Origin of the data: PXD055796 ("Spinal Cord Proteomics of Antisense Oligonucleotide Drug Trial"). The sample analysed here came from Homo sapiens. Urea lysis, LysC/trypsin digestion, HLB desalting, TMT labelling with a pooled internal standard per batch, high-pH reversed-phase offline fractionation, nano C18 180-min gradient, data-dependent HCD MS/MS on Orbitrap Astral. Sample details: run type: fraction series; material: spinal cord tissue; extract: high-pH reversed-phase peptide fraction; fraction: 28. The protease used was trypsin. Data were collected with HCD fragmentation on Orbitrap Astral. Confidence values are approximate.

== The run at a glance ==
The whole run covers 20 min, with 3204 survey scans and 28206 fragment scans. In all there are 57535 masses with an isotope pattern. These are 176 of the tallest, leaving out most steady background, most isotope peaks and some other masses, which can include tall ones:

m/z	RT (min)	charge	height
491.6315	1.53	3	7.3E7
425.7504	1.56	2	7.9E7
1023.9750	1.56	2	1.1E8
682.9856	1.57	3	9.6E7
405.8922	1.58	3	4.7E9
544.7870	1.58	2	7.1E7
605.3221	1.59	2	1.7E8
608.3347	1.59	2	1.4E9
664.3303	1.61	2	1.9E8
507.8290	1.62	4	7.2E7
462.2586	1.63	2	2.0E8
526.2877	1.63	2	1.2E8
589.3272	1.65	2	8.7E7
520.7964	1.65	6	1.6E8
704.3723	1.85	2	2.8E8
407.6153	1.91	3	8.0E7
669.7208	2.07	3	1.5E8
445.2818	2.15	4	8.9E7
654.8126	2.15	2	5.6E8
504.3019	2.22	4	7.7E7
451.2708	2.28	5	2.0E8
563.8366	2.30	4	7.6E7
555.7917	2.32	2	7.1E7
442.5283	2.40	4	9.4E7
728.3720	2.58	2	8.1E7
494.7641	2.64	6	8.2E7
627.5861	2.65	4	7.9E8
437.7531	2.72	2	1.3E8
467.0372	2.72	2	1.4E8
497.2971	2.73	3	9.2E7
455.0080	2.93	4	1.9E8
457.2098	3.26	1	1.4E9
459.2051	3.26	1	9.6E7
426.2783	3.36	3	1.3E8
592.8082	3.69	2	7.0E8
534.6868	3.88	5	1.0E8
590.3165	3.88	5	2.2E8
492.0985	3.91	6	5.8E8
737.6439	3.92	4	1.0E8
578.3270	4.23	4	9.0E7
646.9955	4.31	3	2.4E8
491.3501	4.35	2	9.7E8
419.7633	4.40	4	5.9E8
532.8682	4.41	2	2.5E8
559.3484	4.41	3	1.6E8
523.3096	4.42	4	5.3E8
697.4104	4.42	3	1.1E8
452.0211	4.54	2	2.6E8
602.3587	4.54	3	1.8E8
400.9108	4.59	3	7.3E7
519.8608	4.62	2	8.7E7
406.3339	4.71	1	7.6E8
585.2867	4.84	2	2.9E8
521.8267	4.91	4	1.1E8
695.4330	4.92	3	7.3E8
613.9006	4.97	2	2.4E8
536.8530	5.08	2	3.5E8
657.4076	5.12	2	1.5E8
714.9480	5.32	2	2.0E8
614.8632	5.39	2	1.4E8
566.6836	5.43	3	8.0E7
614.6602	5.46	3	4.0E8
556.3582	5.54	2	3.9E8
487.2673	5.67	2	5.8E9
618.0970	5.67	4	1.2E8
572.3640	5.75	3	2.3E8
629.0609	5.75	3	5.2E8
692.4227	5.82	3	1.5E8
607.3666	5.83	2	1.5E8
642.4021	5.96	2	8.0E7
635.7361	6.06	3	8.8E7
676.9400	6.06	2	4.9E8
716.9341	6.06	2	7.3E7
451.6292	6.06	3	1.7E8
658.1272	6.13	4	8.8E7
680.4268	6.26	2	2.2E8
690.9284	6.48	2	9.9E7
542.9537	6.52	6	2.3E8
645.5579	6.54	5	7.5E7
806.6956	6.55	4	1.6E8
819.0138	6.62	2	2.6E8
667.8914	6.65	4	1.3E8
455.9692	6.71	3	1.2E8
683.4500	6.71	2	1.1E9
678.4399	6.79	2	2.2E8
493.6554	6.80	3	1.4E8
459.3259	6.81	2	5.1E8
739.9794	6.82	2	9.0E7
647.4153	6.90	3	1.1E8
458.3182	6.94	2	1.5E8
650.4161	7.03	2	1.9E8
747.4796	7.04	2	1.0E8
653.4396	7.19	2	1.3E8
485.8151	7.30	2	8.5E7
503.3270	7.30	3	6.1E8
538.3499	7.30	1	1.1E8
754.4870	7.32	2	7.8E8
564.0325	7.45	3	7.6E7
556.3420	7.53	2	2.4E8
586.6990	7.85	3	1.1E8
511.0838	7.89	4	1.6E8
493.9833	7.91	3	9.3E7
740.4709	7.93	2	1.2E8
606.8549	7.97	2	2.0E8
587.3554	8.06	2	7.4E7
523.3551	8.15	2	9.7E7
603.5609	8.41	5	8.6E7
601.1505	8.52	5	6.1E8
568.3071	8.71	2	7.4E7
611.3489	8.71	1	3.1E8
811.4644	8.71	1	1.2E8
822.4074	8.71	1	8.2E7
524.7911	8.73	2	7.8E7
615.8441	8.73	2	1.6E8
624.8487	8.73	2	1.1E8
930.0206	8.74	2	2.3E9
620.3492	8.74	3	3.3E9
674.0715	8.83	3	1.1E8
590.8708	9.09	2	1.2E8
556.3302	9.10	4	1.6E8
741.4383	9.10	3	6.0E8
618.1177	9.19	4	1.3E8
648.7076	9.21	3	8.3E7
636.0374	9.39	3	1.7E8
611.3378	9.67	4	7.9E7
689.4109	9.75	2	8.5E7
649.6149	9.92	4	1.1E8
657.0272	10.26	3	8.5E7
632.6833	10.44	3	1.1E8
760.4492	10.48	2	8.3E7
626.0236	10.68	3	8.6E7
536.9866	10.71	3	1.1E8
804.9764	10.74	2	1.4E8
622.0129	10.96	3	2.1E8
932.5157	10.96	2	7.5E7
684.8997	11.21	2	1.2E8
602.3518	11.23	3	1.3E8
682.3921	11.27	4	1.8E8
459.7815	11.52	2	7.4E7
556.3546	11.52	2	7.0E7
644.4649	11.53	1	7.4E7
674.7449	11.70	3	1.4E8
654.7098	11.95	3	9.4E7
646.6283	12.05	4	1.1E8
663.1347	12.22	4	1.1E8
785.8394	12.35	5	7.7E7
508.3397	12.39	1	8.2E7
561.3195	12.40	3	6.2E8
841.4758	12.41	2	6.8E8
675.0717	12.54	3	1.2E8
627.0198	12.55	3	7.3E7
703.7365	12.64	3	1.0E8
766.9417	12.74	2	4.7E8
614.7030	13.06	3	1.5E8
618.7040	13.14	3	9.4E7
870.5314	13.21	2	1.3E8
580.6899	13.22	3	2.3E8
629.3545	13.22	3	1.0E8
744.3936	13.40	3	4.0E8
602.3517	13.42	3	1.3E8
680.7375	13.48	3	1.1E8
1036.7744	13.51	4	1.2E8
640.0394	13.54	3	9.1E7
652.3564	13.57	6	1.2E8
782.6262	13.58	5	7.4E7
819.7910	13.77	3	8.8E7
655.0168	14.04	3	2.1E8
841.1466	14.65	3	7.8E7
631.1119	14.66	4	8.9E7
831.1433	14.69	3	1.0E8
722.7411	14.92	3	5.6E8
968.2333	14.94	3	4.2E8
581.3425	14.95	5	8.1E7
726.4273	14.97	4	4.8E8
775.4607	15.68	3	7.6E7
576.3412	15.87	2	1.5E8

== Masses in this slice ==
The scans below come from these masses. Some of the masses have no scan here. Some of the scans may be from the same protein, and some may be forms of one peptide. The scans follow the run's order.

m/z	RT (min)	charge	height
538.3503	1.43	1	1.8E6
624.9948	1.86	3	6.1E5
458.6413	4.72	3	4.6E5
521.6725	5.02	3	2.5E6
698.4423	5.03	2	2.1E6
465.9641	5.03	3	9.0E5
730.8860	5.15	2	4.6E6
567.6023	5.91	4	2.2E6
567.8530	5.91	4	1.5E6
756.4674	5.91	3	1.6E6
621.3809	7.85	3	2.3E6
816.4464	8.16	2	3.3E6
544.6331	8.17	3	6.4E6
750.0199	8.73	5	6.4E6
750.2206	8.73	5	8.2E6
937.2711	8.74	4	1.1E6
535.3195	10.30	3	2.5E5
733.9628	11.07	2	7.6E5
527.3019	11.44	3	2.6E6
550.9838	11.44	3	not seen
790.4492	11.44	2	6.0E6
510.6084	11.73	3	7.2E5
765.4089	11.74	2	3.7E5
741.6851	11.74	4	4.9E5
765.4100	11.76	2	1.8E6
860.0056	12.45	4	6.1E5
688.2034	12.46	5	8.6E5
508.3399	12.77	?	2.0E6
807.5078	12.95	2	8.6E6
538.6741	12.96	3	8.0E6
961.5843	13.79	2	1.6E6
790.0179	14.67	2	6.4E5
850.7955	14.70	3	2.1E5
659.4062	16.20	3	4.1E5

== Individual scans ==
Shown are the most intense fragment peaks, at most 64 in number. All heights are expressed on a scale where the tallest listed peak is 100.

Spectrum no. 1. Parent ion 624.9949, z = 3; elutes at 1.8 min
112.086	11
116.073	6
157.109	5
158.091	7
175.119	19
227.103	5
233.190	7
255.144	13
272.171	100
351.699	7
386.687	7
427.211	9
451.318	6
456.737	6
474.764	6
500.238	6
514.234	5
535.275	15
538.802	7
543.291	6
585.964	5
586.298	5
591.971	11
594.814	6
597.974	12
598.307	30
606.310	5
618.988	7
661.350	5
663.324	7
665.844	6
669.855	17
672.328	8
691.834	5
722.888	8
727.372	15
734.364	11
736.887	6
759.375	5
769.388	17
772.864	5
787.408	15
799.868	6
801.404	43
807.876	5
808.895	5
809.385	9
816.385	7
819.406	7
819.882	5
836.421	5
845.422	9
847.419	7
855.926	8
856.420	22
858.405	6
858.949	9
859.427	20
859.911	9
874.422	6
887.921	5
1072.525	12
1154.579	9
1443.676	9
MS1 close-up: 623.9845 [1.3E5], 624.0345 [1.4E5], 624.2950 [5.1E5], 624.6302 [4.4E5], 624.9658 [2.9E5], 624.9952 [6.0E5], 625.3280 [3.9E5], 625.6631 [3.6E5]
Peak assignments: 175.119 [y1+]; 272.171 [y2+]; 543.291 [y5+]; 672.328 [y6+]; 769.388 [y7+]; 669.855 [y12++]; 727.372 [y13++]; 535.275 [b2+]; 663.324 [b3+]; 734.364 [b4+]; 665.844 [b9++]; 736.887 [b11++]; 801.404 [b12++]; 157.109 [y1-H2O+]; 158.091 [y1-NH3+]; 255.144 [y2-NH3+]; 661.350 [y12-NH3++]; 618.988 [precursor-H2O+++]; 227.103 [int(PE)]; 112.086 [R-NH3 immonium]
Proposed peptide: (+304.21)-DDQALTRPEAAEPR
P(correct): 0.99
From: Fibroblast growth factor receptor-like 1 (FGFRL1, Q8N441)

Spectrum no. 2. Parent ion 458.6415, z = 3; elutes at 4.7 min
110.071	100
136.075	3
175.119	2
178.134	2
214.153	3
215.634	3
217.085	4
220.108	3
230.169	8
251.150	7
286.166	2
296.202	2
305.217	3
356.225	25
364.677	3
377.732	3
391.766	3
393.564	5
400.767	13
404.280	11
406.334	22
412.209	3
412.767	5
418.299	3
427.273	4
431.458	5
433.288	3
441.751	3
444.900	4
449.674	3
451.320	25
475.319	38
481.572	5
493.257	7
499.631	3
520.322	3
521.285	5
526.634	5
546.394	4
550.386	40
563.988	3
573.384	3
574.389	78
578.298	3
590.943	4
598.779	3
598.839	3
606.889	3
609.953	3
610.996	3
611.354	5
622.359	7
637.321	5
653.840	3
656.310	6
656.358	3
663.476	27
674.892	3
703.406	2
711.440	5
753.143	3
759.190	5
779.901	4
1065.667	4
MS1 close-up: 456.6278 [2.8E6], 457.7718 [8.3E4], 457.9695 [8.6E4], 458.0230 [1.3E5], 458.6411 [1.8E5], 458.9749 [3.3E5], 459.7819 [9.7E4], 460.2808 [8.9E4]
Peak assignments: 451.320 [y1+]; 550.386 [y2+]; 663.476 [y3+]; 400.767 [y4++]; 404.280 [b1+]; 475.319 [b2+]; 574.389 [b3+]; 711.440 [b4+]; 356.225 [b4++]; 412.767 [b5++]; 546.394 [a3+]; 251.150 [int(HL)]; 110.071 [H immonium]
Proposed peptide: (+304.21)-VAVHLVK(+304.21)
P(correct): 0.99
From: C-C chemokine receptor type 1 (CCR1, P32246)

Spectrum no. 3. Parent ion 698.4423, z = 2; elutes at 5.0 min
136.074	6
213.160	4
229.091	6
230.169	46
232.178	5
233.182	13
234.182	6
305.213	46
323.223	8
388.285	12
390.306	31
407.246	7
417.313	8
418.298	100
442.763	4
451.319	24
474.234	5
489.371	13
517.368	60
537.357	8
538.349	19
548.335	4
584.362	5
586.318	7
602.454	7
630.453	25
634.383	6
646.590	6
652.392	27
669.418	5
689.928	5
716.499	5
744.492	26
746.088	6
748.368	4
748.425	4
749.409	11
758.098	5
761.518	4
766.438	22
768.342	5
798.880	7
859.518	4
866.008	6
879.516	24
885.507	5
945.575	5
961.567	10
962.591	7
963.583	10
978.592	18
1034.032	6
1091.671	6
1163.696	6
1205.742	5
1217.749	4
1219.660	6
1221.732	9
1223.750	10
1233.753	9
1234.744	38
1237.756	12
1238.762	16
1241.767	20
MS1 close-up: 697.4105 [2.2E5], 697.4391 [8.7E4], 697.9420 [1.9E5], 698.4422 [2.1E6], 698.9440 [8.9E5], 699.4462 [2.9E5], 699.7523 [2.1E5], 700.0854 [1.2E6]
Peak assignments: 451.319 [y1+]; 538.349 [y2+]; 652.392 [y3+]; 766.438 [y4+]; 879.516 [y5+]; 978.592 [y6+]; 418.298 [b1+]; 517.368 [b2+]; 630.453 [b3+]; 744.492 [b4+]; 945.575 [b6+]; 634.383 [y3-H2O+]; 748.425 [y4-H2O+]; 749.409 [y4-NH3+]; 961.567 [y6-NH3+]; 390.306 [a1+]; 489.371 [a2+]; 602.454 [a3+]; 716.499 [a4+]; 689.928 [precursor-NH3++]; 213.160 [int(VL)]; 229.091 [int(NN)]; 305.213 [tag ion]
Proposed peptide: (+304.21)-LVLNNSK(+304.21)
P(correct): 0.99
From: Tubulin-specific chaperone cofactor E-like protein (TBCEL, Q5QJ74)

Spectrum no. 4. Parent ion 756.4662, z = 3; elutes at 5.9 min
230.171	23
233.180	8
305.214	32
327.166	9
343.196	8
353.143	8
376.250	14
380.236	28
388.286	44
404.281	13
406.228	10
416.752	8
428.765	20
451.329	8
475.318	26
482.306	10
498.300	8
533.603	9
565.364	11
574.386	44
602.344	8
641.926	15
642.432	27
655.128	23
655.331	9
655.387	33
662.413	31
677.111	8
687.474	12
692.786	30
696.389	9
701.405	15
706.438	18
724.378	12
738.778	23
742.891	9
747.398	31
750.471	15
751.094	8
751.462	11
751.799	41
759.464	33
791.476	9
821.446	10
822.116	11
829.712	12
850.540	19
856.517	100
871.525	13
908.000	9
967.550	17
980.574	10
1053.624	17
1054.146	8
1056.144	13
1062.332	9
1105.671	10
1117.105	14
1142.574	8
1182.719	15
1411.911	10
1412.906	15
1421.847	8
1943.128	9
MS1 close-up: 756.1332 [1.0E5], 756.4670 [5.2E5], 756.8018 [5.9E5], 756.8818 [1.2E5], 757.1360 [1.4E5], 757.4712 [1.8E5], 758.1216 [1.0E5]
Peak assignments: 451.329 [y1+]; 565.364 [y2+]; 662.413 [y3+]; 759.464 [y4+]; 380.236 [y4++]; 856.517 [y5+]; 428.765 [y5++]; 376.250 [b1+]; 475.318 [b2+]; 574.386 [b3+]; 687.474 [b4+]; 850.540 [b5+]; 641.926 [b6++]; 706.438 [b7++]; 967.550 [y6-H2O+]; 750.471 [precursor-H2O+++]; 305.214 [tag ion]
Proposed peptide: (+304.21)-AVVIYK(+304.21)EPPPNK(+304.21)
P(correct): 0.99
From: Long-chain-fatty-acid--CoA ligase ACSBG1 (ACSBG1, Q96GR2)

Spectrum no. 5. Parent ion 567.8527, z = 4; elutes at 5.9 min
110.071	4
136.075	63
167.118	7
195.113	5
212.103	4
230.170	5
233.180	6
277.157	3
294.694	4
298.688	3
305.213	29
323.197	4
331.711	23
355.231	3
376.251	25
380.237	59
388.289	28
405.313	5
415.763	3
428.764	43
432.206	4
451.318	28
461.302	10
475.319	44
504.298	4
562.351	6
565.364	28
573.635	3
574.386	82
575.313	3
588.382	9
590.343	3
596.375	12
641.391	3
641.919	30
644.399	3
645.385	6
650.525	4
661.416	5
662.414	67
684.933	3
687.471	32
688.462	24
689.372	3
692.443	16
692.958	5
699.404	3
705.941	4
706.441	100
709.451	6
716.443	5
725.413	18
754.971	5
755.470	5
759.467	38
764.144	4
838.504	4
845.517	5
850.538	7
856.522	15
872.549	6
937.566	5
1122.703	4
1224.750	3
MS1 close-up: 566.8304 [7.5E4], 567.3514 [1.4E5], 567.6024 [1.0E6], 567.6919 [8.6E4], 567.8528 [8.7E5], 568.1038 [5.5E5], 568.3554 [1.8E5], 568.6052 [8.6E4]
Peak assignments: 451.318 [y1+]; 565.364 [y2+]; 662.414 [y3+]; 331.711 [y3++]; 759.467 [y4+]; 380.237 [y4++]; 856.522 [y5+]; 428.764 [y5++]; 376.251 [b1+]; 475.319 [b2+]; 574.386 [b3+]; 687.471 [b4+]; 850.538 [b5+]; 641.919 [b6++]; 706.441 [b7++]; 754.971 [b8++]; 645.385 [y3-NH3+]; 323.197 [y3-NH3++]; 838.504 [y9-H2O++]; 937.566 [y11-H2O++]; 167.118 [int(PP-CO)]; 195.113 [int(PP)]; 212.103 [int(PN)]; 562.351 [int(K(+304.21)E)]; 596.375 [int(YK(+304.21))]; 709.451 [int(IYK(+304.21))]; 725.413 [int(YK(+304.21)E)]; 136.075 [Y immonium]; 305.213 [tag ion]; 755.470 [b8++ isotope]
Proposed peptide: (+304.21)-AVVIYK(+304.21)EPPPNK(+304.21) with an M+1 precursor
P(correct): 0.99
From: Long-chain-fatty-acid--CoA ligase ACSBG1 (ACSBG1, Q96GR2)

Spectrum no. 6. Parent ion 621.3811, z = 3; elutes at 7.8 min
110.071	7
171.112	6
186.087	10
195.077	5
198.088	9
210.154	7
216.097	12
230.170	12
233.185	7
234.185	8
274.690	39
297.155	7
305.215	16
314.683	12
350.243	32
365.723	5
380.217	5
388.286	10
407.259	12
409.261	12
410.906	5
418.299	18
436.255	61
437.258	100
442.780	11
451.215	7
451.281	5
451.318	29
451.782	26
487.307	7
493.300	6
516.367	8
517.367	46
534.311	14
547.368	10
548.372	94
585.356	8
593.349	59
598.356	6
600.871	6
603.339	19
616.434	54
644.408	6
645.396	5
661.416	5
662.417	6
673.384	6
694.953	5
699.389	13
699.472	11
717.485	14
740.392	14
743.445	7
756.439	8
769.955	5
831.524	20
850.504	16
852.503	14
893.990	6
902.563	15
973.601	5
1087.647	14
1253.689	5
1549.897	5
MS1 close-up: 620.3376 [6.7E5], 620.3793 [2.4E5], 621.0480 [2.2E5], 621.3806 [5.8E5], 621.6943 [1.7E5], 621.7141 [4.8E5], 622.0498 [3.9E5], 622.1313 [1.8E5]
Peak assignments: 451.318 [y1+]; 548.372 [y2+]; 274.690 [y2++]; 662.417 [y3+]; 673.384 [y11++]; 418.299 [b1+]; 517.367 [b2+]; 616.434 [b3+]; 717.485 [b4+]; 831.524 [b5+]; 902.563 [b6+]; 973.601 [b7+]; 1087.647 [b9+]; 644.408 [y3-H2O+]; 645.396 [y3-NH3+]; 699.472 [b4-H2O+]; 186.087 [int(AGG)]; 305.215 [tag ion]
Proposed peptide: (+304.21)-LVVTNAAGGLNPK(+304.21)
P(correct): 0.99
From: Purine nucleoside phosphorylase (PNP, P00491)

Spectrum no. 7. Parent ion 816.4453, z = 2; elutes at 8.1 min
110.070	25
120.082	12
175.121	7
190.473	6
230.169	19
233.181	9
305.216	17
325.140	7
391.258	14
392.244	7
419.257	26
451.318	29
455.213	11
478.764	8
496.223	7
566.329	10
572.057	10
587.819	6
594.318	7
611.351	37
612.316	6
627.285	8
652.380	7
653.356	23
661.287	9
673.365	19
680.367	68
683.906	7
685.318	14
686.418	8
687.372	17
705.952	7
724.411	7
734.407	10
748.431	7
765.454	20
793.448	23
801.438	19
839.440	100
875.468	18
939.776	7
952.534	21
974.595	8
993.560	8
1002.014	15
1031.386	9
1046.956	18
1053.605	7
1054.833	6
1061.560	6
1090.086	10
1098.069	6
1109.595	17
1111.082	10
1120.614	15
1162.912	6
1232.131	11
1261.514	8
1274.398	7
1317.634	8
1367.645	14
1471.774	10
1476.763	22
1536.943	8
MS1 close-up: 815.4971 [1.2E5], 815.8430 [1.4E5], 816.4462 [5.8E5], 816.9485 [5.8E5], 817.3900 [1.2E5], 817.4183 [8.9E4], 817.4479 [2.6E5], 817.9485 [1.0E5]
Peak assignments: 451.318 [y1+]; 611.351 [y2+]; 839.440 [y4+]; 952.534 [y5+]; 419.257 [b1+]; 566.329 [b2+]; 680.367 [b3+]; 793.448 [b4+]; 594.318 [y2-NH3+]; 391.258 [a1+]; 652.380 [a3+]; 765.454 [a4+]; 120.082 [F immonium]; 305.216 [tag ion]
Proposed peptide: (+304.21)-NFNLPMC(+57.02)K(+304.21)
P(correct): 0.99
From: Succinyl-CoA:3-ketoacid coenzyme A transferase 1, mitochondrial (OXCT1, P55809)

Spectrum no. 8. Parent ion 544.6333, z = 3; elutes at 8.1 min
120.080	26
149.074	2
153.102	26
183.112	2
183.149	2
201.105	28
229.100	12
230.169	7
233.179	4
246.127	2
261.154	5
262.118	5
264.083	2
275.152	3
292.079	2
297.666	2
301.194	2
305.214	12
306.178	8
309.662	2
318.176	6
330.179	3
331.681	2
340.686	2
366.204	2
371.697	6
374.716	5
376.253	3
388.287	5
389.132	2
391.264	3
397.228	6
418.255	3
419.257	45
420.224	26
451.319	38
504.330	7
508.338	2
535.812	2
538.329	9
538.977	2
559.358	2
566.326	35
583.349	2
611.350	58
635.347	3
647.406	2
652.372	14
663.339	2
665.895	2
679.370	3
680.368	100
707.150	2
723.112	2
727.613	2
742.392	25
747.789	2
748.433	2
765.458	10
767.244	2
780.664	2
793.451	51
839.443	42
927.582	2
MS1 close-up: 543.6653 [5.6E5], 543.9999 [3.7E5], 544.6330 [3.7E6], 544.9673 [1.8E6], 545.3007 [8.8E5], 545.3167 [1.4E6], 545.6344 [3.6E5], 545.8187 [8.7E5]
The same neutral mass as scan 7, in a different charge state and at about the same time. Shared peaks include that scan's b1+, b2+, b3+, b4+, y1+, y2+ and y4+.
Peak assignments: 451.319 [y1+]; 611.350 [y2+]; 306.178 [y2++]; 742.392 [y3+]; 371.697 [y3++]; 839.443 [y4+]; 420.224 [y4++]; 419.257 [b1+]; 566.326 [b2+]; 680.368 [b3+]; 793.451 [b4+]; 297.666 [y2-NH3++]; 663.339 [b3-NH3+]; 391.264 [a1+]; 538.329 [a2+]; 652.372 [a3+]; 765.458 [a4+]; 201.105 [int(PM-CO)]; 229.100 [int(PM)]; 262.118 [int(FN)]; 264.083 [int(MC(+57.02)-CO)]; 292.079 [int(MC(+57.02))]; 389.132 [int(PMC(+57.02))]; 120.080 [F immonium]; 305.214 [tag ion]
Proposed peptide: (+304.21)-NFNLPMC(+57.02)K(+304.21)
P(correct): 0.99
From: Succinyl-CoA:3-ketoacid coenzyme A transferase 1, mitochondrial (OXCT1, P55809)

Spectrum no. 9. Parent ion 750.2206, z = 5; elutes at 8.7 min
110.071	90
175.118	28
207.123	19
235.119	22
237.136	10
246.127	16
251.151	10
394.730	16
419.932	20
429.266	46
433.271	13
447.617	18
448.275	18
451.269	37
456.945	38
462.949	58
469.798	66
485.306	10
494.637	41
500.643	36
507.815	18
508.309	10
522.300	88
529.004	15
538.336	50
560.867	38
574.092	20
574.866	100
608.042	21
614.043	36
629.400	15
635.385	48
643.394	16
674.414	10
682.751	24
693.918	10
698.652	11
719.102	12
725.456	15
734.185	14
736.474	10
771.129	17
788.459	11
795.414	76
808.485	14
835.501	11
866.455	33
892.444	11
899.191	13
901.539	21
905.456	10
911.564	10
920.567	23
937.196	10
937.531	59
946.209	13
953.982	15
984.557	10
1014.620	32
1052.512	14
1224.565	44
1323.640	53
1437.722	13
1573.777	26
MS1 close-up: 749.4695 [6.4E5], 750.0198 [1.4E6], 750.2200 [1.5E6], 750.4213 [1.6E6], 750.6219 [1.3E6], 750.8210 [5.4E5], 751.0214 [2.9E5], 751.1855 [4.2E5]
Peak assignments: 175.118 [y1+]; 451.269 [y3+]; 522.300 [y4+]; 635.385 [y5+]; 795.414 [y6+]; 866.455 [y7+]; 1052.512 [y9+]; 1224.565 [y11+]; 1323.640 [y12+]; 1573.777 [y14+]; 905.456 [y16++]; 953.982 [y17++]; 469.798 [b3++]; 574.866 [b5++]; 643.394 [b6++]; 429.266 [b6+++]; 693.918 [b7++]; 462.949 [b7+++]; 500.643 [b8+++]; 538.336 [b9+++]; 920.567 [b11++]; 614.043 [b11+++]; 808.485 [b16+++]; 937.196 [b20+++]; 984.557 [b22+++]; 911.564 [b11-H2O++]; 207.123 [int(PH-CO)]; 235.119 [int(PH)]; 251.151 [int(IH)]; 110.071 [H immonium]; 937.531 [b20+++ isotope]
Proposed peptide: (+304.21)-SNK(+304.21)PIHTIILNPHVHLVGDDAAC(+57.02)IAYIR with an M+1 precursor
P(correct): 0.99
From: Calcium/calmodulin-dependent protein kinase type II subunit delta (CAMK2D, Q13557)

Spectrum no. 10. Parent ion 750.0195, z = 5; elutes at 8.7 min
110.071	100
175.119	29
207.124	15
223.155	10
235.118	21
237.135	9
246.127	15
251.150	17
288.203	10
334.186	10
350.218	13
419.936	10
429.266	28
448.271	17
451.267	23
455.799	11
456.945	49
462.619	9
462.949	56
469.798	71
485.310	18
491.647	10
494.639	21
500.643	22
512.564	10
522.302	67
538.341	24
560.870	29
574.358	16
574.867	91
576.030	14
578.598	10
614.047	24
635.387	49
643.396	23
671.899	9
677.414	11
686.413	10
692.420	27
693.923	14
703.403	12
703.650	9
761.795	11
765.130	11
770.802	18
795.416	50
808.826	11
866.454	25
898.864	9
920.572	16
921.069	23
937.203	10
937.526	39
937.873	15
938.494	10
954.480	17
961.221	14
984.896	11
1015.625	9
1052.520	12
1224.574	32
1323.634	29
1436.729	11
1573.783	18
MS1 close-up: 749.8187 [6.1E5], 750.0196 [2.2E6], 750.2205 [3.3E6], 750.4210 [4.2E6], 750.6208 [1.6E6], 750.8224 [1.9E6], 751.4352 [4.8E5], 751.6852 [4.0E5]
Peak assignments: 175.119 [y1+]; 288.203 [y2+]; 451.267 [y3+]; 522.302 [y4+]; 635.387 [y5+]; 795.416 [y6+]; 866.454 [y7+]; 1052.520 [y9+]; 1224.574 [y11+]; 1323.634 [y12+]; 1436.729 [y13+]; 1573.783 [y14+]; 469.798 [b3++]; 574.867 [b5++]; 643.396 [b6++]; 429.266 [b6+++]; 693.923 [b7++]; 462.949 [b7+++]; 500.643 [b8+++]; 538.341 [b9+++]; 576.030 [b10+++]; 920.572 [b11++]; 614.047 [b11+++]; 770.802 [b15+++]; 898.864 [b19+++]; 937.203 [b20+++]; 207.124 [int(PH-CO)]; 223.155 [int(IH-CO)]; 235.118 [int(PH)]; 237.135 [int(HV)]; 251.150 [int(IH)]; 334.186 [int(PHV)]; 350.218 [int(VHL)]; 110.071 [H immonium]; 921.069 [b11++ isotope]
Proposed peptide: (+304.21)-SNK(+304.21)PIHTIILNPHVHLVGDDAAC(+57.02)IAYIR
P(correct): 0.99
From: Calcium/calmodulin-dependent protein kinase type II subunit delta (CAMK2D, Q13557)

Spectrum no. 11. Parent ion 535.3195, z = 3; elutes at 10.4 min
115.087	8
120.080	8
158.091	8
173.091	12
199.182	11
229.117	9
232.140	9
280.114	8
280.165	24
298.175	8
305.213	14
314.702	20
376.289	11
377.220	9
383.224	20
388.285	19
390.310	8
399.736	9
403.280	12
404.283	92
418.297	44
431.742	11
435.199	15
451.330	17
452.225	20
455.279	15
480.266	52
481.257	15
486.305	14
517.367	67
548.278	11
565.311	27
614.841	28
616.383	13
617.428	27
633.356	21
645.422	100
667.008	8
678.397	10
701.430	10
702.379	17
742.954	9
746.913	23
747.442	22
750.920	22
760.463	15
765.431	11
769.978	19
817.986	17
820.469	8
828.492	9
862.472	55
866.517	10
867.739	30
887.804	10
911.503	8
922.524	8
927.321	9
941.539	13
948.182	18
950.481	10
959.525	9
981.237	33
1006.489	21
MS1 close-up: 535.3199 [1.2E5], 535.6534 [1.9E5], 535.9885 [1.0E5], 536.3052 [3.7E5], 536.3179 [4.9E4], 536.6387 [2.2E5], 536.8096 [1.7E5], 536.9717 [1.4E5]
Peak assignments: 232.140 [y2+]; 452.225 [y4+]; 565.311 [y5+]; 678.397 [y6+]; 765.431 [y7+]; 383.224 [y7++]; 862.472 [y8+]; 431.742 [y8++]; 959.525 [y9+]; 480.266 [y9++]; 404.283 [b1+]; 517.367 [b2+]; 645.422 [b3+]; 158.091 [y1-NH3+]; 435.199 [y4-NH3+]; 548.278 [y5-NH3+]; 941.539 [y9-H2O+]; 376.289 [a1+]; 617.428 [a3+]; 280.165 [int(PSI-H2O)]; 298.175 [int(PSI)]; 305.213 [tag ion]
Proposed peptide: (+304.21)-VLQPPSILYGGR
P(correct): 0.99
From: Protein argonaute-2 (AGO2, Q9UKV8)

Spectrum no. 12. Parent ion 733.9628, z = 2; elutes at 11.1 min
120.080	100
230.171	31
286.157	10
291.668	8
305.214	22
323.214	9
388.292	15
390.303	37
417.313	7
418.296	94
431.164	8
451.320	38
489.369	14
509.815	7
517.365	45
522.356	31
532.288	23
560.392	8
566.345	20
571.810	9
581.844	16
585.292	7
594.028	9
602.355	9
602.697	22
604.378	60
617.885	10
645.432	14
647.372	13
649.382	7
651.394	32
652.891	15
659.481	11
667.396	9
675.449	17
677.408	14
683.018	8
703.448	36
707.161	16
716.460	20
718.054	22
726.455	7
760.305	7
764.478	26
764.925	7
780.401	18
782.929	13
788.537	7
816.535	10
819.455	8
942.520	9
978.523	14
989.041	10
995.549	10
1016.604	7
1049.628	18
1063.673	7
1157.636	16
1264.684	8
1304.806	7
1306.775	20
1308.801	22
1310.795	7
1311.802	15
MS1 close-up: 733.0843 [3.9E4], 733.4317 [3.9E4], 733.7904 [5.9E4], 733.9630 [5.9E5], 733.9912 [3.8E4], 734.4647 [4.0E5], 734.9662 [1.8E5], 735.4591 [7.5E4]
Peak assignments: 451.320 [y1+]; 522.356 [y2+]; 651.394 [y3+]; 764.478 [y4+]; 1049.628 [y6+]; 418.296 [b1+]; 604.378 [b2+]; 703.448 [b3+]; 816.535 [b4+]; 1016.604 [b6+]; 390.303 [a1+]; 675.449 [a3+]; 788.537 [a4+]; 305.214 [tag ion]
Proposed peptide: (+304.21)-LWVIEAK(+304.21)
P(correct): 0.80
Not ruled out: none of these (0.20)
From: Disabled homolog 2-interacting protein (DAB2IP, Q5VWQ8), if the peptide is right

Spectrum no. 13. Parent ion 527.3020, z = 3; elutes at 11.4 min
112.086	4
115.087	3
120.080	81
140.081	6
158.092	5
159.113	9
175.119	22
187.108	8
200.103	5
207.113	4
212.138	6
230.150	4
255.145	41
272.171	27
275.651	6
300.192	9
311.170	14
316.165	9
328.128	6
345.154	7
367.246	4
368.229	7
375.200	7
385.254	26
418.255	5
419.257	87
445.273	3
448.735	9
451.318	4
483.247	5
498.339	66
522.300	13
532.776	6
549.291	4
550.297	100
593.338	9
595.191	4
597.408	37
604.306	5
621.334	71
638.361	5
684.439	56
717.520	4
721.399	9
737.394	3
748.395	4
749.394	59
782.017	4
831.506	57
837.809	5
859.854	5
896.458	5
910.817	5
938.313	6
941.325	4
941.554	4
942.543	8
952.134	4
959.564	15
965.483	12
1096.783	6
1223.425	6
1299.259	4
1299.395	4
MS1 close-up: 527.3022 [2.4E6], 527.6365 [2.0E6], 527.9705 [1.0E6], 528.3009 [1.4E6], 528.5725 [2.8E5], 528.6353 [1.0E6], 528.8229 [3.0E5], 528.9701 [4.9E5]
Peak assignments: 175.119 [y1+]; 272.171 [y2+]; 385.254 [y3+]; 498.339 [y4+]; 597.408 [y5+]; 684.439 [y6+]; 831.506 [y7+]; 959.564 [y8+]; 419.257 [b1+]; 550.297 [b2+]; 621.334 [b3+]; 749.394 [b4+]; 896.458 [b5+]; 158.092 [y1-NH3+]; 255.145 [y2-NH3+]; 367.246 [y3-H2O+]; 368.229 [y3-NH3+]; 941.554 [y8-H2O+]; 942.543 [y8-NH3+]; 604.306 [b3-NH3+]; 965.483 [b6-H2O+]; 522.300 [a2+]; 593.338 [a3+]; 721.399 [a4+]; 159.113 [int(SV-CO)]; 187.108 [int(SV)]; 200.103 [int(AQ)]; 300.192 [int(SVL)]; 112.086 [R-NH3 immonium]; 120.080 [F immonium]
Proposed peptide: (+304.21)-NMAQFSVLLPR
P(correct): 0.99
From: S-methyl-5'-thioadenosine phosphorylase (MTAP, Q13126)

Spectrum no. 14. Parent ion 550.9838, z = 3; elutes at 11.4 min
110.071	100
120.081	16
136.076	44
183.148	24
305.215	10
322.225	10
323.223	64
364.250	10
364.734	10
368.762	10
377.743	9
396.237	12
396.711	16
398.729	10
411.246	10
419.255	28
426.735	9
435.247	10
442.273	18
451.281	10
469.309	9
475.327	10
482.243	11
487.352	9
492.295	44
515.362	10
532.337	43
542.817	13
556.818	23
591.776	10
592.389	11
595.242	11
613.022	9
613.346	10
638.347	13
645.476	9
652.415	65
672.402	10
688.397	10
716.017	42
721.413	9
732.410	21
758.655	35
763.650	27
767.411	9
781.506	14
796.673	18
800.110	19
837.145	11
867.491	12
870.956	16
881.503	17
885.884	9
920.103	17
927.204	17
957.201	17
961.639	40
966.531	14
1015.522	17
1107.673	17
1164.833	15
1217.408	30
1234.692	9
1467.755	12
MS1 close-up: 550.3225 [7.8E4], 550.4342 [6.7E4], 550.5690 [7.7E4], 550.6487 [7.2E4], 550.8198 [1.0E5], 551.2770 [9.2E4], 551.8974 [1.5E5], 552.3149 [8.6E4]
Peak assignments: 442.273 [y4+]; 652.415 [y6+]; 419.255 [b1+]; 532.337 [b2+]; 867.491 [b5+]; 136.076 [Y immonium]; 305.215 [tag ion]
Proposed peptide: (+304.21)-NLYTAMPLPIGR with an M+1 precursor
P(correct): 0.55
Not ruled out: none of these (0.45)
From: Protein argonaute-2 (AGO2, Q9UKV8), if the peptide is right

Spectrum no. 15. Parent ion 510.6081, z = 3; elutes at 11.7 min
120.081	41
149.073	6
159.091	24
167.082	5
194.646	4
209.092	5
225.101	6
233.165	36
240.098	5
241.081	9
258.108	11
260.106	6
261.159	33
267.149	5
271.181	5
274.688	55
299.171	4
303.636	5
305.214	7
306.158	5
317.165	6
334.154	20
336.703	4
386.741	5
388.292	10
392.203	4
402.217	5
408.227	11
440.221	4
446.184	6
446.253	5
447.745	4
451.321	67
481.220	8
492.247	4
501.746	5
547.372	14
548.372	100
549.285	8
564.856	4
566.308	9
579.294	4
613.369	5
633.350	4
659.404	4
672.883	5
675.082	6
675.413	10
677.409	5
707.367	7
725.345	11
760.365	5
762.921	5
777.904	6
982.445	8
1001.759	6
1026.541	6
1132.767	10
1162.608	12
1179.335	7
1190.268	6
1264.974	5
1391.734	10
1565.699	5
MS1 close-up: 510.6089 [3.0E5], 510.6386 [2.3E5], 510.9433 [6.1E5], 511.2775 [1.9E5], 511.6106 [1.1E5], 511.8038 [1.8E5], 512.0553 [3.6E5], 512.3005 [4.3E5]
Peak assignments: 451.321 [y1+]; 548.372 [y2+]; 274.688 [y2++]; 677.409 [y3+]; 261.159 [b2+]; 408.227 [b3+]; 725.345 [b5+]; 982.445 [b7+]; 659.404 [y3-H2O+]; 233.165 [a2+]; 240.098 [int(QE-H2O)]; 258.108 [int(QE)]; 260.106 [int(MQ)]; 306.158 [int(FW-CO)]; 334.154 [int(FW)]; 446.184 [int(WMQ)]; 481.220 [int(FFW)]; 120.081 [F immonium]; 159.091 [W immonium]; 305.214 [tag ion]
Proposed peptide: LFFWMQEPK(+304.21)
P(correct): 0.99
From: Proteasomal ubiquitin receptor ADRM1 (ADRM1, Q16186)

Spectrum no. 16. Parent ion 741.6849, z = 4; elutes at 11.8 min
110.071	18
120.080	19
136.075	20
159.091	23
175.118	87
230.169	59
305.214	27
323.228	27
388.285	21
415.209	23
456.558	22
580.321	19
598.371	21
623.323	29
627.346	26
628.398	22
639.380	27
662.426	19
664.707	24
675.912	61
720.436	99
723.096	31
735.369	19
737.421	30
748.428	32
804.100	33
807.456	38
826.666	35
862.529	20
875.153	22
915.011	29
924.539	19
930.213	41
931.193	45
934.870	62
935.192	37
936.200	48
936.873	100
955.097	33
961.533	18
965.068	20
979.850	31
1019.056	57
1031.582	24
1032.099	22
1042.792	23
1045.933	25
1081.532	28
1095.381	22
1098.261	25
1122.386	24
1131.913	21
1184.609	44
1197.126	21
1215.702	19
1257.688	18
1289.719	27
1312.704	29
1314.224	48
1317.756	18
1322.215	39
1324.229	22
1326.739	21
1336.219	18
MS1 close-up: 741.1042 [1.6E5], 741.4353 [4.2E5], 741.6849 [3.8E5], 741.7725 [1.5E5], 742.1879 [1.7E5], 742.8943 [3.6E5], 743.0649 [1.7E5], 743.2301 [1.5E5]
Peak assignments: none
Proposed peptide: no peptide assigned

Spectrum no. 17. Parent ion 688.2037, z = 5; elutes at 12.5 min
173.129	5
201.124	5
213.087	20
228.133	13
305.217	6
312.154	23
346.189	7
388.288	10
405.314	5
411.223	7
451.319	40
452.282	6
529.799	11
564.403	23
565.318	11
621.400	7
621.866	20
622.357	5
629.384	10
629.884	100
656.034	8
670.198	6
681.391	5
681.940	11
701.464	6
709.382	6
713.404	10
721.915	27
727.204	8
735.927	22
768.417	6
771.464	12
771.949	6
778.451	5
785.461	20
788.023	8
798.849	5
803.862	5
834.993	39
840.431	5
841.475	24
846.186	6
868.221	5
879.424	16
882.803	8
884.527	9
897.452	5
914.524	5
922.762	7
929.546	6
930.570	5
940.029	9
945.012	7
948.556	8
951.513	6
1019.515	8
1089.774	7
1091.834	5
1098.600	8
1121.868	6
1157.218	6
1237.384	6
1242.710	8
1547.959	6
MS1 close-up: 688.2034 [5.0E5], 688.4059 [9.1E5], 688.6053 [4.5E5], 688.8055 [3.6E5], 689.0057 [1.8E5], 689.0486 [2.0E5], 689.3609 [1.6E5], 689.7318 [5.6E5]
Peak assignments: 451.319 [y1+]; 564.403 [y2+]; 701.464 [y3+]; 929.546 [y5+]; 529.799 [y6++]; 565.318 [y7++]; 1242.710 [y8+]; 721.915 [y10++]; 452.282 [b1+]; 629.884 [b6++]; 735.927 [b8++]; 785.461 [b9++]; 834.993 [b10++]; 884.527 [b11++]; 948.556 [b12++]; 713.404 [y10-NH3++]; 622.357 [b3-H2O+]; 709.382 [b4-H2O+]; 173.129 [int(VT-CO)]; 201.124 [int(VT)]; 213.087 [int(PD)]; 228.133 [int(VQ)]; 312.154 [int(PDV)]; 411.223 [int(PDVV)]
Proposed peptide: (+304.21)-FSTSVK(+304.21)PDVVVQVTVLAENNHIK(+304.21)
P(correct): 0.99
From: Phosphorylase b kinase regulatory subunit alpha, liver isoform (PHKA2, P46019)

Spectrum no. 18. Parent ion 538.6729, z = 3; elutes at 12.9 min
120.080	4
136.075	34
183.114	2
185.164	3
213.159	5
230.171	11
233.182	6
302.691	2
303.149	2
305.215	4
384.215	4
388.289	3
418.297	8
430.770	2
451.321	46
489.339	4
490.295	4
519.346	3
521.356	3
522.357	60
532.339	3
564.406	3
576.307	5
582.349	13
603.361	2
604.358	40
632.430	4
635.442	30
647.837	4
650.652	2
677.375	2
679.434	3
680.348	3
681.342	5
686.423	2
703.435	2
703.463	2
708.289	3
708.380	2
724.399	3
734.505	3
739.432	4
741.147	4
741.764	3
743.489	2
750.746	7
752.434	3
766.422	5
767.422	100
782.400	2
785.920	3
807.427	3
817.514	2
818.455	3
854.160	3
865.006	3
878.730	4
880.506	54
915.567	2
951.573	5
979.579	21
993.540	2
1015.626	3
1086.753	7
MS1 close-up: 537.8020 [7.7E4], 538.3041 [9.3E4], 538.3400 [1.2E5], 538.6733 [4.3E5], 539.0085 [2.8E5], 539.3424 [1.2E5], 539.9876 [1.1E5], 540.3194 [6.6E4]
Peak assignments: 451.321 [y1+]; 522.357 [y2+]; 635.442 [y3+]; 734.505 [y4+]; 418.297 [b1+]; 489.339 [b2+]; 604.358 [b3+]; 767.422 [b4+]; 880.506 [b5+]; 979.579 [b6+]; 739.432 [a4+]; 185.164 [int(LV-CO)]; 213.159 [int(LV)]; 136.075 [Y immonium]; 305.215 [tag ion]
Proposed peptide: (+304.21)-LADYLVLAK(+304.21)
P(correct): 0.99
From: Long-chain-fatty-acid--CoA ligase ACSBG1 (ACSBG1, Q96GR2)

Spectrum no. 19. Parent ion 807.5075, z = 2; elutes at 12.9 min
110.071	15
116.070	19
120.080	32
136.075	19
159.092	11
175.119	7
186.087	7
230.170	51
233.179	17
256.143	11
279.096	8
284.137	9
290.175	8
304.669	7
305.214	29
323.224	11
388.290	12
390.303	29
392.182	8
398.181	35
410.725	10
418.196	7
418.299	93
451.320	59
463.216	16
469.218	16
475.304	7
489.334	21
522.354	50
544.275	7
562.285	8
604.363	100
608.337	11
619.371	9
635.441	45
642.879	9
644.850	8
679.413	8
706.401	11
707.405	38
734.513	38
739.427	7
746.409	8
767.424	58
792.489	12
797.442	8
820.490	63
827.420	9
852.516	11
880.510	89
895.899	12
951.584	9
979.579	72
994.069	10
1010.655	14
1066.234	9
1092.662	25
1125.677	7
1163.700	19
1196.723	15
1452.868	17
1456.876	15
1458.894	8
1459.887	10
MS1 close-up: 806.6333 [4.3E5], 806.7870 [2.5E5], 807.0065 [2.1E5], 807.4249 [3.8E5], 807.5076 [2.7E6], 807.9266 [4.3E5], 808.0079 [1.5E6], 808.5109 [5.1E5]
The same neutral mass as scan 18, at another charge and at about the same time. Shared peaks include scan 18's b3+, b4+, b5+, b6+, y1+, y2+, y3+ and y4+.
Peak assignments: 451.320 [y1+]; 522.354 [y2+]; 635.441 [y3+]; 734.513 [y4+]; 1010.655 [y6+]; 1125.677 [y7+]; 1196.723 [y8+]; 418.299 [b1+]; 489.334 [b2+]; 604.363 [b3+]; 767.424 [b4+]; 880.510 [b5+]; 979.579 [b6+]; 1092.662 [b7+]; 1163.700 [b8+]; 390.303 [a1+]; 739.427 [a4+]; 852.516 [a5+]; 951.584 [a6+]; 279.096 [int(DY)]; 392.182 [int(DYL)]; 463.216 [int(ADYL)]; 136.075 [Y immonium]; 305.214 [tag ion]
Proposed peptide: (+304.21)-LADYLVLAK(+304.21)
P(correct): 0.99
From: Long-chain-fatty-acid--CoA ligase ACSBG1 (ACSBG1, Q96GR2)

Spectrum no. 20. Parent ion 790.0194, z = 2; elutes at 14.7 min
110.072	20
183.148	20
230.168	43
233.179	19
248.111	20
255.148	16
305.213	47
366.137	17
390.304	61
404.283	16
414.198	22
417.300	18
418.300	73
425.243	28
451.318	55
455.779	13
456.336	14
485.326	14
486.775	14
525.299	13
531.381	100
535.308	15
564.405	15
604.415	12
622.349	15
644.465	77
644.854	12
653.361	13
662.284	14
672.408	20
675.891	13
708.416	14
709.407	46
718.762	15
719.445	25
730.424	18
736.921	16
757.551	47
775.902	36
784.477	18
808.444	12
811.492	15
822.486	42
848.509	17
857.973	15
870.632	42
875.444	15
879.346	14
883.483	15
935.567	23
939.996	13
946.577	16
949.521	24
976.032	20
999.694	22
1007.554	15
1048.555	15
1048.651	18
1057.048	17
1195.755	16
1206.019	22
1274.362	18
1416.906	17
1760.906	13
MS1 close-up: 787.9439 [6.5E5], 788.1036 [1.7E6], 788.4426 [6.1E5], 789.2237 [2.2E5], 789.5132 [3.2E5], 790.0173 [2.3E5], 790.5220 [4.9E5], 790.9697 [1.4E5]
Peak assignments: 451.318 [y1+]; 709.407 [y3+]; 822.486 [y4+]; 935.567 [y5+]; 1048.651 [y6+]; 418.300 [b1+]; 531.381 [b2+]; 644.465 [b3+]; 757.551 [b4+]; 870.632 [b5+]; 999.694 [b6+]; 390.304 [a1+]; 305.213 [tag ion]
Proposed peptide: (+304.21)-ILLLLEEK(+304.21)
P(correct): 0.99
From: A-kinase anchor protein 13 (AKAP13, Q12802)

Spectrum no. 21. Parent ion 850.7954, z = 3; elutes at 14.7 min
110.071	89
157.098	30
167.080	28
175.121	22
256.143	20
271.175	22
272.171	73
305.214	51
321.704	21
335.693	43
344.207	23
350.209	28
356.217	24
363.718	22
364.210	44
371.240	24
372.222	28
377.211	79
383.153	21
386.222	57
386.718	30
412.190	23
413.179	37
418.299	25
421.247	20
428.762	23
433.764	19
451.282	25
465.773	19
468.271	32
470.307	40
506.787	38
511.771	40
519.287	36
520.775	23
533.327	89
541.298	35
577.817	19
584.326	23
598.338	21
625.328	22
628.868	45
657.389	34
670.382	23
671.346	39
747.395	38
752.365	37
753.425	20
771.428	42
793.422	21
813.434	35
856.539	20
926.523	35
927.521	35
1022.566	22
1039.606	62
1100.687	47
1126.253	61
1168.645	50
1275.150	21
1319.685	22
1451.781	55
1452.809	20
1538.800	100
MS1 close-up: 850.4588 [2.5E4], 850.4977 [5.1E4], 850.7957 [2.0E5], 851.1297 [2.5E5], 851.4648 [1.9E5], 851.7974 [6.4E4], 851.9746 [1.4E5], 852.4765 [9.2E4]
Peak assignments: 175.121 [y1+]; 272.171 [y2+]; 371.240 [y3+]; 470.307 [y4+]; 926.523 [y8+]; 1039.606 [y9+]; 1168.645 [y10+]; 1451.781 [y12+]; 1538.800 [y13+]; 418.299 [b1+]; 533.327 [b2+]; 670.382 [b3+]; 335.693 [b3++]; 771.428 [b4+]; 386.222 [b4++]; 506.787 [b6++]; 1022.566 [y9-NH3+]; 753.425 [b4-H2O+]; 377.211 [b4-H2O++]; 433.764 [b5-H2O++]; 541.298 [b7-H2O++]; 747.395 [b10-H2O++]; 413.179 [int(PWE)]; 110.071 [H immonium]; 305.214 [tag ion]; 927.521 [y8+ isotope]
Proposed peptide: (+304.21)-LDHTLQSPWEIAAQWVVPR
P(correct): 0.99
From: Glycosaminoglycan xylosylkinase (FAM20B, O75063)

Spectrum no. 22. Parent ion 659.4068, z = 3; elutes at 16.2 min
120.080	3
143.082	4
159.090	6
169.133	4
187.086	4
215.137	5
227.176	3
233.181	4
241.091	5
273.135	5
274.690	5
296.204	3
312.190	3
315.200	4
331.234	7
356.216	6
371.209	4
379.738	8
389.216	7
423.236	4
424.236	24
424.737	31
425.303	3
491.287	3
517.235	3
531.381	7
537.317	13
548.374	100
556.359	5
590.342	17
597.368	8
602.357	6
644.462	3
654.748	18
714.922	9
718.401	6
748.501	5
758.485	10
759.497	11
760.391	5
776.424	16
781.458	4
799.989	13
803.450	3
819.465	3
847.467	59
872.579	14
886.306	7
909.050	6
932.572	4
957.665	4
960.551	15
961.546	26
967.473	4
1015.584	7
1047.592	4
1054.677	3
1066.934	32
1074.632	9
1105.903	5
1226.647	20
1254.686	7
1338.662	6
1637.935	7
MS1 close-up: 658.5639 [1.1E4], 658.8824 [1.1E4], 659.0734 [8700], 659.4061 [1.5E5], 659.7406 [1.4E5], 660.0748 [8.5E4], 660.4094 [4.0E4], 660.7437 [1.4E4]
Peak assignments: 548.374 [y2+]; 274.690 [y2++]; 331.234 [y3++]; 491.287 [b2+]; 590.342 [b3+]; 776.424 [b4+]; 847.467 [b5+]; 960.551 [b6+]; 819.465 [a5+]; 356.216 [int(LLE)]; 371.209 [int(WAL)]; 159.090 [W immonium]
Proposed peptide: (+304.21)-GEVWALLLEIPK(+304.21)
P(correct): 0.99
From: USP6 N-terminal-like protein (USP6NL, Q92738)

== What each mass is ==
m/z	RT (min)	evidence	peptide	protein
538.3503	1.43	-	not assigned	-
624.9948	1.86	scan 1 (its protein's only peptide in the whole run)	(+304.21)-DDQALTRPEAAEPR	FGFRL1 (rests on one peptide)
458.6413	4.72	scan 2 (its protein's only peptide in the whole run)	(+304.21)-VAVHLVK(+304.21)	CCR1 (rests on one peptide)
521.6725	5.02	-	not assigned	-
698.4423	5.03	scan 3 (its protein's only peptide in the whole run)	(+304.21)-LVLNNSK(+304.21)	TBCEL (rests on one peptide)
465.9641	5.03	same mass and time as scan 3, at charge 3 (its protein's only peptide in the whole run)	(+304.21)-LVLNNSK(+304.21)	TBCEL (rests on one peptide)
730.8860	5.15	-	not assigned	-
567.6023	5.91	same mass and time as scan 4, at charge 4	(+304.21)-AVVIYK(+304.21)EPPPNK(+304.21)	ACSBG1
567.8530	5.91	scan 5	(+304.21)-AVVIYK(+304.21)EPPPNK(+304.21) with an M+1 precursor	ACSBG1
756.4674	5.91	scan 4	(+304.21)-AVVIYK(+304.21)EPPPNK(+304.21)	ACSBG1
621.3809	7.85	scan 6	(+304.21)-LVVTNAAGGLNPK(+304.21)	PNP
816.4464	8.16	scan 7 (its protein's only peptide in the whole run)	(+304.21)-NFNLPMC(+57.02)K(+304.21)	OXCT1 (rests on one peptide)
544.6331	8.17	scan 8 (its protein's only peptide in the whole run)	(+304.21)-NFNLPMC(+57.02)K(+304.21)	OXCT1 (rests on one peptide)
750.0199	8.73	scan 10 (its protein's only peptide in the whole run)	(+304.21)-SNK(+304.21)PIHTIILNPHVHLVGDDAAC(+57.02)IAYIR	CAMK2D (rests on one peptide)
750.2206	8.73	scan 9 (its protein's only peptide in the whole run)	(+304.21)-SNK(+304.21)PIHTIILNPHVHLVGDDAAC(+57.02)IAYIR with an M+1 precursor	CAMK2D (rests on one peptide)
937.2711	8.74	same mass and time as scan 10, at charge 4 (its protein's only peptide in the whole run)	(+304.21)-SNK(+304.21)PIHTIILNPHVHLVGDDAAC(+57.02)IAYIR	CAMK2D (rests on one peptide)
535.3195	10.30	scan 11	(+304.21)-VLQPPSILYGGR	AGO2
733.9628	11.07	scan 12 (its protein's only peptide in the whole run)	(+304.21)-LWVIEAK(+304.21) (uncertain)	DAB2IP, if the peptide is right (rests on one peptide)
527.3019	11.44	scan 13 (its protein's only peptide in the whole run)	(+304.21)-NMAQFSVLLPR	MTAP (rests on one peptide)
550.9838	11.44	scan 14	(+304.21)-NLYTAMPLPIGR with an M+1 precursor (uncertain)	AGO2, if the peptide is right
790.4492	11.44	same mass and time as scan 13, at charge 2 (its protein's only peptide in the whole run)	(+304.21)-NMAQFSVLLPR	MTAP (rests on one peptide)
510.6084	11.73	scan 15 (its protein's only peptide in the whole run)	LFFWMQEPK(+304.21)	ADRM1 (rests on one peptide)
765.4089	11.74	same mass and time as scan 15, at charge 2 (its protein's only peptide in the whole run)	LFFWMQEPK(+304.21)	ADRM1 (rests on one peptide)
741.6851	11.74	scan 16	not assigned	-
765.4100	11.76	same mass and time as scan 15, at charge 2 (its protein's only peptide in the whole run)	LFFWMQEPK(+304.21)	ADRM1 (rests on one peptide)
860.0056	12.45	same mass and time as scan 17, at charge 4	(+304.21)-FSTSVK(+304.21)PDVVVQVTVLAENNHIK(+304.21)	PHKA2
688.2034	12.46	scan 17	(+304.21)-FSTSVK(+304.21)PDVVVQVTVLAENNHIK(+304.21)	PHKA2
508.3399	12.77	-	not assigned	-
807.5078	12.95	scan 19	(+304.21)-LADYLVLAK(+304.21)	ACSBG1
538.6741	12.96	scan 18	(+304.21)-LADYLVLAK(+304.21)	ACSBG1
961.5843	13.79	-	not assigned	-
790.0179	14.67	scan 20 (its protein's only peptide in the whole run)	(+304.21)-ILLLLEEK(+304.21)	AKAP13 (rests on one peptide)
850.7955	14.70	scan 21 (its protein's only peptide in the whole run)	(+304.21)-LDHTLQSPWEIAAQWVVPR	FAM20B (rests on one peptide)
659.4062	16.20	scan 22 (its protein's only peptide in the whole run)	(+304.21)-GEVWALLLEIPK(+304.21)	USP6NL (rests on one peptide)

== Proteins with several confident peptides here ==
- Scans 4, 5, 18 and 19: 2 peptides of Long-chain-fatty-acid--CoA ligase ACSBG1 (ACSBG1, Q96GR2). These scans cover residues 231-242 and 427-435 of its 724 residues.